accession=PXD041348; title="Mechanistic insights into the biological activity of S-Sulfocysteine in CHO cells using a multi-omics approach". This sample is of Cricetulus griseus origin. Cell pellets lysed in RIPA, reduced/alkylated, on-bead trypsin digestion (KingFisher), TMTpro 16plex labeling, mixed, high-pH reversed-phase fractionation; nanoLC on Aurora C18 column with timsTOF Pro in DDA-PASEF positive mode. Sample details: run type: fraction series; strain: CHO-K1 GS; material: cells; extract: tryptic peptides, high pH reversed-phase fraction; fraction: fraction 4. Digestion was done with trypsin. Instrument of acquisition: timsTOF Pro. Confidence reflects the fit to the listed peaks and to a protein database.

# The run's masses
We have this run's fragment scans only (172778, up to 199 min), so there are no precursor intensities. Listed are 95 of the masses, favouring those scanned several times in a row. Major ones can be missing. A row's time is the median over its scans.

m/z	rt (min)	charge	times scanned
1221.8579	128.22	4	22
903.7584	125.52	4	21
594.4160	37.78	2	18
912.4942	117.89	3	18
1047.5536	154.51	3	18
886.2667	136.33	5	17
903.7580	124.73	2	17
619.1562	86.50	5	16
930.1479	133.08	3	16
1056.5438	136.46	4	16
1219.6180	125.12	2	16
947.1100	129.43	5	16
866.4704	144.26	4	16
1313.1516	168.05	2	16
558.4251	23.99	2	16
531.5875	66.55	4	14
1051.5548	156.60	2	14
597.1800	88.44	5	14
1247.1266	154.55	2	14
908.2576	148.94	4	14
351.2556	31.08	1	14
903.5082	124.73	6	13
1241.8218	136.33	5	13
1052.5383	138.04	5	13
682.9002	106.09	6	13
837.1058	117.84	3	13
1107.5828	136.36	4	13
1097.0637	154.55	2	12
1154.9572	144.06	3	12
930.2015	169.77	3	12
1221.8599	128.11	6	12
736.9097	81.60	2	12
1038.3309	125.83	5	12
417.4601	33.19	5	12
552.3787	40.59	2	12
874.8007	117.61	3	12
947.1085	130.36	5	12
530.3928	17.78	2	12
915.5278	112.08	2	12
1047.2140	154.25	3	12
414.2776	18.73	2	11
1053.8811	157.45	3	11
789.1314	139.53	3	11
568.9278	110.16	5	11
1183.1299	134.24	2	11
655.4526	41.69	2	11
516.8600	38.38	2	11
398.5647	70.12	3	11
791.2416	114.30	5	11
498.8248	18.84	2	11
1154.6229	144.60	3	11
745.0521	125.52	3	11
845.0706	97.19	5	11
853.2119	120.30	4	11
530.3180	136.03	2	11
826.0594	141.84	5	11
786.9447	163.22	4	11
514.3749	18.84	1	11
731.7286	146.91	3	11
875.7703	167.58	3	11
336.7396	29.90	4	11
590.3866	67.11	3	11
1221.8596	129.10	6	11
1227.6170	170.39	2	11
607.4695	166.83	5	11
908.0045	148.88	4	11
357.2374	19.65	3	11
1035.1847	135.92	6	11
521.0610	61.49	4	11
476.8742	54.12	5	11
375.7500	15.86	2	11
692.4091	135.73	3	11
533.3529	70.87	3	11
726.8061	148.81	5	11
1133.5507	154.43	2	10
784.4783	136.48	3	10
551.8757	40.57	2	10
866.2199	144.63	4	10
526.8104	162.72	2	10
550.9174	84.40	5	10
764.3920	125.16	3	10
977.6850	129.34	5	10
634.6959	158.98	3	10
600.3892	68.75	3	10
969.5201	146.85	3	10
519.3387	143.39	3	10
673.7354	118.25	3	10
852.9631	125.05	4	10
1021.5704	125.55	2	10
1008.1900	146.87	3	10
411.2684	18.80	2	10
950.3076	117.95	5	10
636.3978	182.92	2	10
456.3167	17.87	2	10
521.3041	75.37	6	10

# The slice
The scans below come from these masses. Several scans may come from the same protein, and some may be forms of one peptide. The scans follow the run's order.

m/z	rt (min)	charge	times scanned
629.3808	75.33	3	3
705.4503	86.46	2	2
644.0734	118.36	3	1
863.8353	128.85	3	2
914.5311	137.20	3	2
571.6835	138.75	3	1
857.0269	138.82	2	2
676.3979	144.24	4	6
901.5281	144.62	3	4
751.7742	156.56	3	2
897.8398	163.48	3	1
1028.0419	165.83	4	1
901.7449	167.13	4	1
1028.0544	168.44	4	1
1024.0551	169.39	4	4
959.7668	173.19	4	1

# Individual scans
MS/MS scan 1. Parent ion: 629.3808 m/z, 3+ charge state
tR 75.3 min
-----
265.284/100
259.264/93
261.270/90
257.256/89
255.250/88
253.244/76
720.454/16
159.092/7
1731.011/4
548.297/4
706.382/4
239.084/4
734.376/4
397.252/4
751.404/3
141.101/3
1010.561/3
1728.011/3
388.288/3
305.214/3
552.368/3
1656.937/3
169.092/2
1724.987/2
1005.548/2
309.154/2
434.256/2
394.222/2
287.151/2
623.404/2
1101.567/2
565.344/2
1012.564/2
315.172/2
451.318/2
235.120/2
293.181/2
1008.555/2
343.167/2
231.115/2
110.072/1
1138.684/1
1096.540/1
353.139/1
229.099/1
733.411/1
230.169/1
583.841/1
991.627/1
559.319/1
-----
Shortlist:
- (tmtpro)-ENWK(tmtpro)PATK(tmtpro) [fairly high]
From: E2 ubiquitin-conjugating enzyme (Ube2l3, A0A061I4L2)
Matched peaks: W immonium (159.09), cleaved tag (305.21), b1 (434.26), y1 (451.32), b2 (548.30), y2 (552.37), b4(2+) (583.84), y3 (623.40), a3 (706.38), y4 (720.45), b3 (734.38)

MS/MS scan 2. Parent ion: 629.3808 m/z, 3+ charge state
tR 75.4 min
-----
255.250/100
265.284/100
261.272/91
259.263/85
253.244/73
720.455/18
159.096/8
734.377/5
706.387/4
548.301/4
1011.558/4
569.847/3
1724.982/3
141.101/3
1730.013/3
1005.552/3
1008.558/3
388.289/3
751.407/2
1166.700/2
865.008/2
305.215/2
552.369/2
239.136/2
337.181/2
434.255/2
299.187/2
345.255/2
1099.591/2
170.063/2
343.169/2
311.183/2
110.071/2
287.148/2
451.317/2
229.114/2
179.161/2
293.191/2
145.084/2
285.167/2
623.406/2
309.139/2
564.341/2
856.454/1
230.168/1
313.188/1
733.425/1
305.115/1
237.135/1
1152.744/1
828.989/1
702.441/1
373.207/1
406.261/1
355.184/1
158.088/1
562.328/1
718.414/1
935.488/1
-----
Same precursor as scan 1 and at about the same time. Recurring here: that scan's b1, b2, b3, y1, y2, y3 and y4.
Shortlist:
- (tmtpro)-ENWK(tmtpro)PATK(tmtpro) [fairly high]
From: E2 ubiquitin-conjugating enzyme (Ube2l3, A0A061I4L2)
Matched peaks: cleaved tag (305.22), a1 (406.26), b1 (434.26), y1 (451.32), b2 (548.30), y2 (552.37), y3 (623.41), y4-18 (702.44), a3 (706.39), b7(2+) (718.41), y4 (720.46), b3 (734.38), y5 (1152.74), b4 (1166.70)

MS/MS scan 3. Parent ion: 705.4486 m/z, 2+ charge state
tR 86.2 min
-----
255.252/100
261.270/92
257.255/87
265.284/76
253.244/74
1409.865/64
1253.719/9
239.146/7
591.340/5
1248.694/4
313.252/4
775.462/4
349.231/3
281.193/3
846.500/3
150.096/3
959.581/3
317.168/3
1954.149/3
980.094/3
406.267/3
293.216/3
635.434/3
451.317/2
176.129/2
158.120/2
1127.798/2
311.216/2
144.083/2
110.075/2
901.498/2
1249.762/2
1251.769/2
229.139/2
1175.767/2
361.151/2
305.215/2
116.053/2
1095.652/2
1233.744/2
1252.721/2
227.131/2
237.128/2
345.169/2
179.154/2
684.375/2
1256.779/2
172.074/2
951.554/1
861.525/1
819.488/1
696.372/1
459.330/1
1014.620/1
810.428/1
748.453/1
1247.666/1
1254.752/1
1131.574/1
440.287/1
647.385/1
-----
Shortlist:
- (tmtpro)-TGQLAAIK(tmtpro) [low]
From: non-specific serine/threonine protein kinase (Map4k4, A0A9J7EZ53), if the peptide is right
Matched peaks: cleaved tag (305.22), b1 (406.27), y1 (451.32), b3 (591.34), y3 (635.43), b5 (775.46), b6 (846.50), b7 (959.58)

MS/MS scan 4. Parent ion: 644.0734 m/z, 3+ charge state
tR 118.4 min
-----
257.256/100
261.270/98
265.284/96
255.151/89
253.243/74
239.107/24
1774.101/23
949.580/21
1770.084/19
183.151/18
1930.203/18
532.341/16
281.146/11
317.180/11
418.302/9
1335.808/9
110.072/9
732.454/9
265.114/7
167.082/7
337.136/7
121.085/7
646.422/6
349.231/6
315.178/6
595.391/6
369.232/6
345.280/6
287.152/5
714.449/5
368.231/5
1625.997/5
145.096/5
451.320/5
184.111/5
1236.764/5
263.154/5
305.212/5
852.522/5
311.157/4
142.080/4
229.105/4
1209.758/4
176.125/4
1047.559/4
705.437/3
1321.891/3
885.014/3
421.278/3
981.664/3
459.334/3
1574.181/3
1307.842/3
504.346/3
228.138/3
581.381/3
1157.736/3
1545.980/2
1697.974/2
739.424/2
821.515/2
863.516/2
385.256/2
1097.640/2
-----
Shortlist:
- (tmtpro)-PFK(tmtpro)PSAVPLPIR [low]
From: Mitochondrial ribosomal protein S35 (A0A8C2MKH3), if the peptide is right
Matched peaks: cleaved tag (305.21), y3-17 (368.23), y3 (385.26), y5 (595.39), y8 (852.52), y9 (949.58), b6 (1236.76), b7 (1335.81), b9 (1545.98), b10-17 (1626.00), precursor (1930.20)

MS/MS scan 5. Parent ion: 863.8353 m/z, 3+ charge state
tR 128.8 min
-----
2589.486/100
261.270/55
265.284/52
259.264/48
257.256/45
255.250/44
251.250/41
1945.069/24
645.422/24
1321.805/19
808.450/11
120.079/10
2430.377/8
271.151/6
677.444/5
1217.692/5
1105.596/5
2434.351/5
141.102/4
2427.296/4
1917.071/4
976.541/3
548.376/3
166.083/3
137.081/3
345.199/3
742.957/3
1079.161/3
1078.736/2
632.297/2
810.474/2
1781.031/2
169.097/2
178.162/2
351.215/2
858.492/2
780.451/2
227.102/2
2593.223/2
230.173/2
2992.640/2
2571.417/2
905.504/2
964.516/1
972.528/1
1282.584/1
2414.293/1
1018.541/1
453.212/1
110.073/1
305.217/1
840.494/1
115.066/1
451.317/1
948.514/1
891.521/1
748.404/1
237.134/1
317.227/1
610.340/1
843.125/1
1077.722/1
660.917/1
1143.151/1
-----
Shortlist:
- (tmtpro)-EINFPAEYPFK(tmtpro)PPK(tmtpro) [high]
From: E2 ubiquitin-conjugating enzyme (Ube2l3, A0A061I4L2)
Matched peaks: F immonium (120.08), y1 (451.32), y2 (548.38), y3 (645.42), y7(2+) (742.96), a4 (780.45), b4 (808.45), y10(2+) (891.52), b5 (905.50), b11-17(2+) (964.52), b6 (976.54), y4 (1077.72), b7 (1105.60), a11 (1917.07), b11 (1945.07), precursor (2589.49)

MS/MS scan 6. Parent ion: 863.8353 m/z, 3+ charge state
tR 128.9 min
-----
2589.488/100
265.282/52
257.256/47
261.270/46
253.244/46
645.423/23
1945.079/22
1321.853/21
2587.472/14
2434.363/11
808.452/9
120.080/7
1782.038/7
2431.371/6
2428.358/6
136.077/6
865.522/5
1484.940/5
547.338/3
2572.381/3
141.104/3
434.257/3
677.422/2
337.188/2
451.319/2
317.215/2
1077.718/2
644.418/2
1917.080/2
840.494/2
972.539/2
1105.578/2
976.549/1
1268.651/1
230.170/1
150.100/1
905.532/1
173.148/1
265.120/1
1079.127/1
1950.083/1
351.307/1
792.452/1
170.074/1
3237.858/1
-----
Same precursor as scan 5 and at about the same time. The peaks in common include that scan's b4, b6, b7, b11, y1, y3 and y4.
Shortlist:
- (tmtpro)-EINFPAEYPFK(tmtpro)PPK(tmtpro) [high]
From: E2 ubiquitin-conjugating enzyme (Ube2l3, A0A061I4L2)
Matched peaks: F immonium (120.08), Y immonium (136.08), b1 (434.26), y1 (451.32), b2 (547.34), y3 (645.42), b4 (808.45), internal-YPFK(tmtpro) (840.49), b6 (976.55), y4 (1077.72), b7 (1105.58), b8 (1268.65), y6 (1321.85), y7 (1484.94), y10 (1782.04), a11 (1917.08), b11 (1945.08), precursor (2589.49)

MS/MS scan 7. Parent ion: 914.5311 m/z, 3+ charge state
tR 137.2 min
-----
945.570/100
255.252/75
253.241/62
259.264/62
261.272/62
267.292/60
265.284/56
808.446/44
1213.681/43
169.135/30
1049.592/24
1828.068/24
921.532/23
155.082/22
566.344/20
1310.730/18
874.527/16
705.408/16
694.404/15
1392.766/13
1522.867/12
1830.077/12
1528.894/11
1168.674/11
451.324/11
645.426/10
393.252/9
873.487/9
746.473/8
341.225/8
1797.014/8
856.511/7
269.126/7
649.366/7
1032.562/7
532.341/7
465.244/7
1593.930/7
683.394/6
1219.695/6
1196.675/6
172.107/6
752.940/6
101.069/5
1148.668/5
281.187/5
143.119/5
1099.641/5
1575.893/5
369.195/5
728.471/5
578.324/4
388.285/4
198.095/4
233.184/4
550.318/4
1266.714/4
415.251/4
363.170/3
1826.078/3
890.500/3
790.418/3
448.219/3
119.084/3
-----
Shortlist:
- (tmtpro)-LGGLTQAPGNPVLAVQINQDK(tmtpro) [high]
From: Splicing factor U2AF subunit (U2af2, A0A8C2QCT9)
Matched peaks: internal-PG (155.08), internal-PGN (269.13), y1 (451.32), internal-PGNPV (465.24), b3 (532.34), y2 (566.34), b4 (645.43), y3 (694.40), b5-18 (728.47), b5 (746.47), y4 (808.45), b6-18 (856.51), b6 (874.53), y14-17(2+) (890.50), y5 (921.53), b7 (945.57), y6-17 (1032.56), y6 (1049.59), b9 (1099.64), y7 (1148.67), b10-17 (1196.68), b10 (1213.68), y8 (1219.70), b11 (1310.73), b12-17 (1392.77), b13 (1522.87), y11 (1528.89), b14-18 (1575.89), b14 (1593.93), y14 (1797.01)

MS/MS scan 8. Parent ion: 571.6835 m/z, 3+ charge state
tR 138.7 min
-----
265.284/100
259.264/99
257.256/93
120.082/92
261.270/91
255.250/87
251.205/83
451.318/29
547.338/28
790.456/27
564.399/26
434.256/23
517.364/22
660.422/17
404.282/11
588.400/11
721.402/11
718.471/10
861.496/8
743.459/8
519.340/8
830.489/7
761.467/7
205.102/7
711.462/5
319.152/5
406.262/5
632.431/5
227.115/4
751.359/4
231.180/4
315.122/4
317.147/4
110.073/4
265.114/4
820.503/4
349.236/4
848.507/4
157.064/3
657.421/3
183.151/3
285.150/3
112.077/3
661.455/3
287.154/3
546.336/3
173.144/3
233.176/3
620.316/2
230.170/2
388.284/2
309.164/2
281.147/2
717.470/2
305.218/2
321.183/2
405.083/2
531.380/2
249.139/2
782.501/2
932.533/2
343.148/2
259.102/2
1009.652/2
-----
Shortlist:
- (tmtpro)-ELLTSFGPLK(tmtpro) [high]
From: Splicing factor U2AF subunit (U2af2, A0A8C2QCT9)
Matched peaks: F immonium (120.08), a1 (406.26), b1 (434.26), y1 (451.32), a2 (519.34), b2 (547.34), y2 (564.40), a3 (632.43), b3 (660.42), y3 (661.46), y4 (718.47), b4-18 (743.46), b4 (761.47), a5 (820.50), b5-18 (830.49), b5 (848.51)
Another precursor seems to contribute: (tmtpro)-VLASDAAAFLK(tmtpro) (3+), giving b2 (517.36), b3 (588.40), y4 (782.50), b5 (790.46), b6 (861.50), b7 (932.53)

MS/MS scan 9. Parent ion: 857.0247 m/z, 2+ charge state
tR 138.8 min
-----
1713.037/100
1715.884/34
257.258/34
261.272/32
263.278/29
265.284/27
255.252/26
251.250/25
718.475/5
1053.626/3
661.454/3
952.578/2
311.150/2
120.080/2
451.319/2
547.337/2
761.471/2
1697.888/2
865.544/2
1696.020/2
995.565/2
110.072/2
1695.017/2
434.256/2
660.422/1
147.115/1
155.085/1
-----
Same neutral mass as scan 8, in a different charge state and at about the same time. The peaks in common include that scan's b1, b2, b3, b4, y1, y3 and y4.
Shortlist:
- (tmtpro)-ELLTSFGPLK(tmtpro) [fairly high]
From: Splicing factor U2AF subunit (U2af2, A0A8C2QCT9)
Matched peaks: F immonium (120.08), b1 (434.26), y1 (451.32), b2 (547.34), b3 (660.42), y3 (661.45), y4 (718.48), b4 (761.47), y5 (865.54), y6 (952.58), b6 (995.57), y7 (1053.63), precursor (1713.04)

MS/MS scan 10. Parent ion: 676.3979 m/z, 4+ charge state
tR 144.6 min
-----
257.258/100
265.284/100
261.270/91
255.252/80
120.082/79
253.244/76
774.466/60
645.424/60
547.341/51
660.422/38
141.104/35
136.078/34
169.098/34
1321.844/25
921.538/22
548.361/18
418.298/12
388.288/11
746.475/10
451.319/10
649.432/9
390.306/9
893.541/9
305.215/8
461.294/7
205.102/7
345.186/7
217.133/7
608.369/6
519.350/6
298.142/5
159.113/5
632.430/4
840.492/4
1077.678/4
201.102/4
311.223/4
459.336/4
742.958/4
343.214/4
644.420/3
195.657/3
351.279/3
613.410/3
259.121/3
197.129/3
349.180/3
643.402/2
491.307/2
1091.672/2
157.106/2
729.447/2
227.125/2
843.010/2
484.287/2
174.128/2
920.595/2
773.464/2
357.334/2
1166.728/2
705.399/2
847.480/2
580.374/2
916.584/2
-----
Relative to scan 5, this peptide measures about 113.08 Da heavier. Shared peaks include that scan's y1, y3 and y7(2+). Shifted by that mass: that scan's b4 to 921.54 (b5 here).
Shortlist:
- (tmtpro)-IEINFPAEYPFK(tmtpro)PPK(tmtpro) [high]
From: E2 ubiquitin-conjugating enzyme (Ube2l3, A0A061I4L2)
Matched peaks: F immonium (120.08), cleaved tag (305.22), a1 (390.31), b1 (418.30), y1 (451.32), a2 (519.35), b2 (547.34), a3 (632.43), y3 (645.42), b3 (660.42), y7(2+) (742.96), a4 (746.48), b4 (774.47), internal-YPFK(tmtpro) (840.49), a5 (893.54), b5 (921.54), y6 (1321.84)

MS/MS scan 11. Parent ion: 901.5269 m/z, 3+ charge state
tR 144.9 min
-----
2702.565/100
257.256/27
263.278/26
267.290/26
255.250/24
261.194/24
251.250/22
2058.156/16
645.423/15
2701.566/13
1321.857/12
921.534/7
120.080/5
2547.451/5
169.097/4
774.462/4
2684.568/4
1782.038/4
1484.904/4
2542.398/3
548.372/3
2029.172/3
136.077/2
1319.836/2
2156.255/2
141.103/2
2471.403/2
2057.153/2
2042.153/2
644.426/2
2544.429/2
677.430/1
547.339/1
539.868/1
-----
The same neutral mass as scan 10, in a different charge state and at about the same time. Shared peaks include scan 10's b2, b4, b5, y3 and y6.
Shortlist:
- (tmtpro)-IEINFPAEYPFK(tmtpro)PPK(tmtpro) [high]
From: E2 ubiquitin-conjugating enzyme (Ube2l3, A0A061I4L2)
Matched peaks: F immonium (120.08), Y immonium (136.08), b2 (547.34), y2 (548.37), y3 (645.42), internal-PFK(tmtpro) (677.43), b4 (774.46), b5 (921.53), y6 (1321.86), y7 (1484.90), y10 (1782.04), b12 (2058.16), y13 (2156.26), precursor (2702.57)

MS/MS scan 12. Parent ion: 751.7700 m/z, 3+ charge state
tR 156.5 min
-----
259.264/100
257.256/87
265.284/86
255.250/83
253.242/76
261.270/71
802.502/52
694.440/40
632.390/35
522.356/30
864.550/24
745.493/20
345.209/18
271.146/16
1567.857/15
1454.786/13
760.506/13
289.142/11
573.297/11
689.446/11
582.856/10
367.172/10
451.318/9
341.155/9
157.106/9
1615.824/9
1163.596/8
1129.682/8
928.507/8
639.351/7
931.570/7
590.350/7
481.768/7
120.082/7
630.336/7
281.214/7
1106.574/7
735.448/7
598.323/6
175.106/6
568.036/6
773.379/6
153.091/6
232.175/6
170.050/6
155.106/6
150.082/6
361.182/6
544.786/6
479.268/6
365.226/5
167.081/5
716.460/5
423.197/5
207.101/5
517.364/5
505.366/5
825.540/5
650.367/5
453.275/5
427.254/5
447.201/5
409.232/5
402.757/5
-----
Shortlist:
- (tmtpro)-VLDLGC(cam)GSGLLGITAAK(tmtpro) [high]
From: Histidine protein methyltransferase 1 homolog (Mettl18, G3HYM4)
Matched peaks: y1 (451.32), b2 (517.36), y2 (522.36), b3 (632.39), y4 (694.44), b5 (802.50), y6 (864.55), b8 (1106.57), b9 (1163.60)

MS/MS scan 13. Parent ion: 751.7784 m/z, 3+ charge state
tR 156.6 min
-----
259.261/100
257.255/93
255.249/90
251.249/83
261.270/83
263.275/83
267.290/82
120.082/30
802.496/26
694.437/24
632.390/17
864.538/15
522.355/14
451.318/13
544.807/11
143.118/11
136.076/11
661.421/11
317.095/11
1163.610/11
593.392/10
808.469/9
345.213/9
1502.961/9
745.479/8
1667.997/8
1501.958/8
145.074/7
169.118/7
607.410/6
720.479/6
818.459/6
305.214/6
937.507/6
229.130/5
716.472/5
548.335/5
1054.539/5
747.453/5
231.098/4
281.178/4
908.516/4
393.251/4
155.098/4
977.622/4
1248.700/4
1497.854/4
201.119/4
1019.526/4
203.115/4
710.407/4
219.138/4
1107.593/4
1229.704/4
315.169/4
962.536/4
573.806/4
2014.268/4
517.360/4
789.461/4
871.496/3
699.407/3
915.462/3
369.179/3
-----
The same precursor as scan 12 and at about the same time. The peaks in common include scan 12's b2, b3, b5, b9, y1, y2, y4 and y6.
Shortlist:
- (tmtpro)-VLDLGC(cam)GSGLLGITAAK(tmtpro) [fairly high]
From: Histidine protein methyltransferase 1 homolog (Mettl18, G3HYM4)
Matched peaks: cleaved tag (305.21), y1 (451.32), b2 (517.36), y2 (522.36), y3 (593.39), b3 (632.39), y4 (694.44), b4 (745.48), b5 (802.50), y6 (864.54), b6 (962.54), y7 (977.62), b9 (1163.61)

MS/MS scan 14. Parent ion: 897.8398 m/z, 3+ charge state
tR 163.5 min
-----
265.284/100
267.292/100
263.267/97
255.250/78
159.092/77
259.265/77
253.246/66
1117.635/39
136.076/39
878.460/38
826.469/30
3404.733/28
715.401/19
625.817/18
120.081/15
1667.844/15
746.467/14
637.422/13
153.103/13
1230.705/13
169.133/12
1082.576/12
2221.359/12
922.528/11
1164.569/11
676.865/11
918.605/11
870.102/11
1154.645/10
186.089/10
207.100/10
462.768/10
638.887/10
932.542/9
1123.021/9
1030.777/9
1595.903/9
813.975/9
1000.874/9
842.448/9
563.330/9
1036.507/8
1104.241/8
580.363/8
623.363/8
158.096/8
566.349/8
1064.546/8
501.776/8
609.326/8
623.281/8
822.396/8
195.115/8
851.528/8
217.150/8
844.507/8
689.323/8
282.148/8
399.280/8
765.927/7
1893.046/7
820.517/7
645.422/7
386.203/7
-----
Shortlist:
- (tmtpro)-NLLTWQGLIVPDNPPYDK(tmtpro) [low]
From: E2 ubiquitin-conjugating enzyme (Ube2l3, A0A061I4L2), if the peptide is right
Matched peaks: Y immonium (136.08), W immonium (159.09), y2 (566.35), b3 (645.42), b4 (746.47), y4 (826.47), b5 (932.54), b7 (1117.64), b8 (1230.71)

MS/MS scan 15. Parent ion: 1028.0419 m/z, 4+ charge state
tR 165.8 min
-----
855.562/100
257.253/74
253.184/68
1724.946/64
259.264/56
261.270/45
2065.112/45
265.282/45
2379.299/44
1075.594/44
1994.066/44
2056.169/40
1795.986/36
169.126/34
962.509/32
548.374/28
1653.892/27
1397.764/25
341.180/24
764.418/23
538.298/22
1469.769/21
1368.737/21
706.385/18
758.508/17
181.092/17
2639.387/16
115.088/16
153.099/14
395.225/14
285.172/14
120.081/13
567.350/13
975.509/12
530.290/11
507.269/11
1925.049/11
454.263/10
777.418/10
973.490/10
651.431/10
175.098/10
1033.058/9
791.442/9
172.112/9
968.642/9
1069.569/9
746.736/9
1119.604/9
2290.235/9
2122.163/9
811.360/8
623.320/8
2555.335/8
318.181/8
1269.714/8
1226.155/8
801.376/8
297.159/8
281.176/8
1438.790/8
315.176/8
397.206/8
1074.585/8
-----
Shortlist:
- (tmtpro)-AMQAAGQIPATALLPTM(ox)TPDGLAVTPTPVPVVGSQMTR [low]
From: Splicing factor U2AF subunit (U2af2, A0A8C2QCT9), if the peptide is right
Matched peaks: b4 (706.39), b5 (777.42), b7 (962.51), b8 (1075.59), y13 (1368.74), b12-18 (1397.76), y14 (1469.77), y19 (1925.05)

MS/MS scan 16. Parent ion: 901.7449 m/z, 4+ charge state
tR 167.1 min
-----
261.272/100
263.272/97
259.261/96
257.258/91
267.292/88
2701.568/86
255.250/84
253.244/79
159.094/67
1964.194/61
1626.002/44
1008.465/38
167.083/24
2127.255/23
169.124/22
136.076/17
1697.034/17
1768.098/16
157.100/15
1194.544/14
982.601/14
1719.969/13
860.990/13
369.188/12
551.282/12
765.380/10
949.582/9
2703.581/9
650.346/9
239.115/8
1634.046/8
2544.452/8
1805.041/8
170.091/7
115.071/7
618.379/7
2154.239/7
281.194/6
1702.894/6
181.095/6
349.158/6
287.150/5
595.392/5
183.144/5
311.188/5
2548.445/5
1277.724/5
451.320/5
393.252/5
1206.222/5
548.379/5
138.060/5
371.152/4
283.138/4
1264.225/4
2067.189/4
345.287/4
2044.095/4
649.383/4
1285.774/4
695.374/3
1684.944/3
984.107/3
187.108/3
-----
Shortlist:
- (tmtpro)-MDVDQDWPSVYPVAAPFK(tmtpro)PSAVPLPIR [fairly high]
From: Mitochondrial ribosomal protein S35 (A0A8C2MKH3)
Matched peaks: Y immonium (136.08), W immonium (159.09), b2 (551.28), y5 (595.39), b3 (650.35), b4 (765.38), y9 (949.58), y16(2+) (982.60), b6 (1008.47), b7 (1194.54), y12 (1626.00), y13 (1697.03), y14 (1768.10), y16 (1964.19), y17 (2127.26)

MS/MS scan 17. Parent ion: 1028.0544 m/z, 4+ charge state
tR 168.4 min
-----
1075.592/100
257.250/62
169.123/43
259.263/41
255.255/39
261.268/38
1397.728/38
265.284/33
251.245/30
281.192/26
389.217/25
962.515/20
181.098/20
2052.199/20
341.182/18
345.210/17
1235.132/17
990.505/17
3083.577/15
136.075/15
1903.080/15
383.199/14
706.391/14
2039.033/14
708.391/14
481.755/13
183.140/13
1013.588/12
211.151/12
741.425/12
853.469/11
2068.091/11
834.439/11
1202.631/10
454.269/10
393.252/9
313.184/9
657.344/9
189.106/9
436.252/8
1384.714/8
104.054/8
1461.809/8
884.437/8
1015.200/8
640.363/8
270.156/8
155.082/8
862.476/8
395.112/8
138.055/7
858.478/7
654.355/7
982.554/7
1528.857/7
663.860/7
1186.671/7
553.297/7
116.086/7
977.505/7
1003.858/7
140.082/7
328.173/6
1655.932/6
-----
Shortlist:
- (tmtpro)-AMQAAGQIPATALLPTMTPDGLAVTPTPVPVVGSQM(ox)TR [low]
From: Splicing factor U2AF subunit (U2af2, A0A8C2QCT9), if the peptide is right
Matched peaks: M immonium (104.05), internal-PATA (341.18), internal-PVPV (393.25), internal-PATAL (454.27), internal-PDGLAV (553.30), b4 (706.39), b6 (834.44), b7 (962.52), y9 (990.51), b8 (1075.59), y13 (1384.71), b13 (1528.86)

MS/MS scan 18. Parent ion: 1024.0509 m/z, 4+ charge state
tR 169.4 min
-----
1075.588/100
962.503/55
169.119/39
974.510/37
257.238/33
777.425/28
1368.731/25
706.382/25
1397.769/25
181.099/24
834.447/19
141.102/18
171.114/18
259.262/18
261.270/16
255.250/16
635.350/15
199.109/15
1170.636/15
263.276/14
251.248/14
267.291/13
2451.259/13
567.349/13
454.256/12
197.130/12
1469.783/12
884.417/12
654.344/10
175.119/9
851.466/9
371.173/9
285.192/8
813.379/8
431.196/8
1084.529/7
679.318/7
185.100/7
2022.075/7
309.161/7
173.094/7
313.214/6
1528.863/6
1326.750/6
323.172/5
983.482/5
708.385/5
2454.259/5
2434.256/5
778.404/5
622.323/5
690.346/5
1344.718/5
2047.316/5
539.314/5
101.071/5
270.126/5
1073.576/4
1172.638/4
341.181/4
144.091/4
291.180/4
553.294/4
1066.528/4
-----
Shortlist:
- (tmtpro)-AMQAAGQIPATALLPTMTPDGLAVTPTPVPVVGSQMTR [fairly high]
From: Splicing factor U2AF subunit (U2af2, A0A8C2QCT9)
Matched peaks: Q immonium (101.07), internal-GL (171.11), internal-AT (173.09), y1 (175.12), internal-PT-18 (181.10), internal-PV (197.13), internal-PT (199.11), internal-PATA (341.18), internal-PTMT (431.20), internal-PDGLAV (553.29), internal-PATALL (567.35), b3 (635.35), y6 (679.32), b4 (706.38), b5 (777.43), b6 (834.45), b7 (962.50), y9 (974.51), y10 (1073.58), b8 (1075.59), y11 (1170.64), b9 (1172.64), b11 (1344.72), y13 (1368.73), y14 (1469.78), b13 (1528.86), y20 (2022.08), y24-18 (2434.26)

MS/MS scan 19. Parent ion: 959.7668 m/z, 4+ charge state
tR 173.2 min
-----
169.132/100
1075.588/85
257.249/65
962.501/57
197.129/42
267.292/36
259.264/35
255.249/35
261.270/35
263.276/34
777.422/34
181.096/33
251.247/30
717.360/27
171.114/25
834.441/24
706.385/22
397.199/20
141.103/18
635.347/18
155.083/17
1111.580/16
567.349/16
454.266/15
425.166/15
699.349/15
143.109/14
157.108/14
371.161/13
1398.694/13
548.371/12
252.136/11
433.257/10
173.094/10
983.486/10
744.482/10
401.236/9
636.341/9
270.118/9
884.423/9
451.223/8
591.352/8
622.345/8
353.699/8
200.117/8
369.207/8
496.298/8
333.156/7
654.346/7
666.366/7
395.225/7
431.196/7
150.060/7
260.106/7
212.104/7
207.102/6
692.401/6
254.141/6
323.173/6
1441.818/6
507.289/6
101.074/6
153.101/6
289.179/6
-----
Relative to scan 18, the neutral mass is about 257.14 Da lighter. Shared peaks include that scan's b3, b4, b5, b6, b7 and b8. Moved by the same mass: that scan's y9 to 717.36 (y7 here), y13 to 1111.58 (y11 here).
Shortlist:
- (tmtpro)-AMQAAGQIPATALLPTMTPDGLAVTPTPVPVVGSQM [fairly high]
From: Splicing factor U2AF subunit (U2af2, A0A8C2QCT9)
Matched peaks: y1 (150.06), y2-18 (260.11), internal-PTPV (395.23), internal-PTMT (431.20), internal-PATAL (454.27), b2 (507.29), internal-PATALL (567.35), internal-PTPVPV (591.35), b3 (635.35), y7-18 (699.35), b4 (706.39), y7 (717.36), b5 (777.42), b6 (834.44), b7 (962.50), b8 (1075.59), y11 (1111.58)

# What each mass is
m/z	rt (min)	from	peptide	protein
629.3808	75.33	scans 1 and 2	(tmtpro)-ENWK(tmtpro)PATK(tmtpro)	Ube2l3
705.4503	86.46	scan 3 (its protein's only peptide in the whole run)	(tmtpro)-TGQLAAIK(tmtpro) (uncertain)	Map4k4, if the peptide is right (rests on one peptide)
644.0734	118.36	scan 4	(tmtpro)-PFK(tmtpro)PSAVPLPIR (uncertain)	Mitochondrial ribosomal protein S35 (A0A8C2MKH3), if the peptide is right
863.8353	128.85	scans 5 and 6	(tmtpro)-EINFPAEYPFK(tmtpro)PPK(tmtpro)	Ube2l3
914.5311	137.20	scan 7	(tmtpro)-LGGLTQAPGNPVLAVQINQDK(tmtpro)	U2af2
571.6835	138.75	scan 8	(tmtpro)-ELLTSFGPLK(tmtpro)	U2af2
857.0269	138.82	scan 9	(tmtpro)-ELLTSFGPLK(tmtpro)	U2af2
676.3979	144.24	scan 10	(tmtpro)-IEINFPAEYPFK(tmtpro)PPK(tmtpro)	Ube2l3
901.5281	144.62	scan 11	(tmtpro)-IEINFPAEYPFK(tmtpro)PPK(tmtpro)	Ube2l3
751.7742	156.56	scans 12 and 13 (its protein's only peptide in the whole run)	(tmtpro)-VLDLGC(cam)GSGLLGITAAK(tmtpro)	Mettl18 (rests on one peptide)
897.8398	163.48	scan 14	(tmtpro)-NLLTWQGLIVPDNPPYDK(tmtpro) (uncertain)	Ube2l3, if the peptide is right
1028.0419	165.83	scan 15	(tmtpro)-AMQAAGQIPATALLPTM(ox)TPDGLAVTPTPVPVVGSQMTR (uncertain)	U2af2, if the peptide is right
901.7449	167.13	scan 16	(tmtpro)-MDVDQDWPSVYPVAAPFK(tmtpro)PSAVPLPIR	Mitochondrial ribosomal protein S35 (A0A8C2MKH3)
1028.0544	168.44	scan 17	(tmtpro)-AMQAAGQIPATALLPTMTPDGLAVTPTPVPVVGSQM(ox)TR (uncertain)	U2af2, if the peptide is right
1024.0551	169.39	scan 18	(tmtpro)-AMQAAGQIPATALLPTMTPDGLAVTPTPVPVVGSQMTR	U2af2
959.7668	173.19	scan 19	(tmtpro)-AMQAAGQIPATALLPTMTPDGLAVTPTPVPVVGSQM	U2af2

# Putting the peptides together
- Scans 1, 2, 5, 6, 10 and 11: 3 peptides of E2 ubiquitin-conjugating enzyme (Ube2l3, A0A061I4L2). These scans cover residues 53-67 and 93-100 of its 154 residues. Scan 14 may belong here too.
- Scans 7, 8, 9, 18 and 19: 4 peptides of Splicing factor U2AF subunit (U2af2, A0A8C2QCT9). These scans cover residues 109-146, 175-195 and 277-286 of its 475 residues. Scans 15 and 17 may belong here too.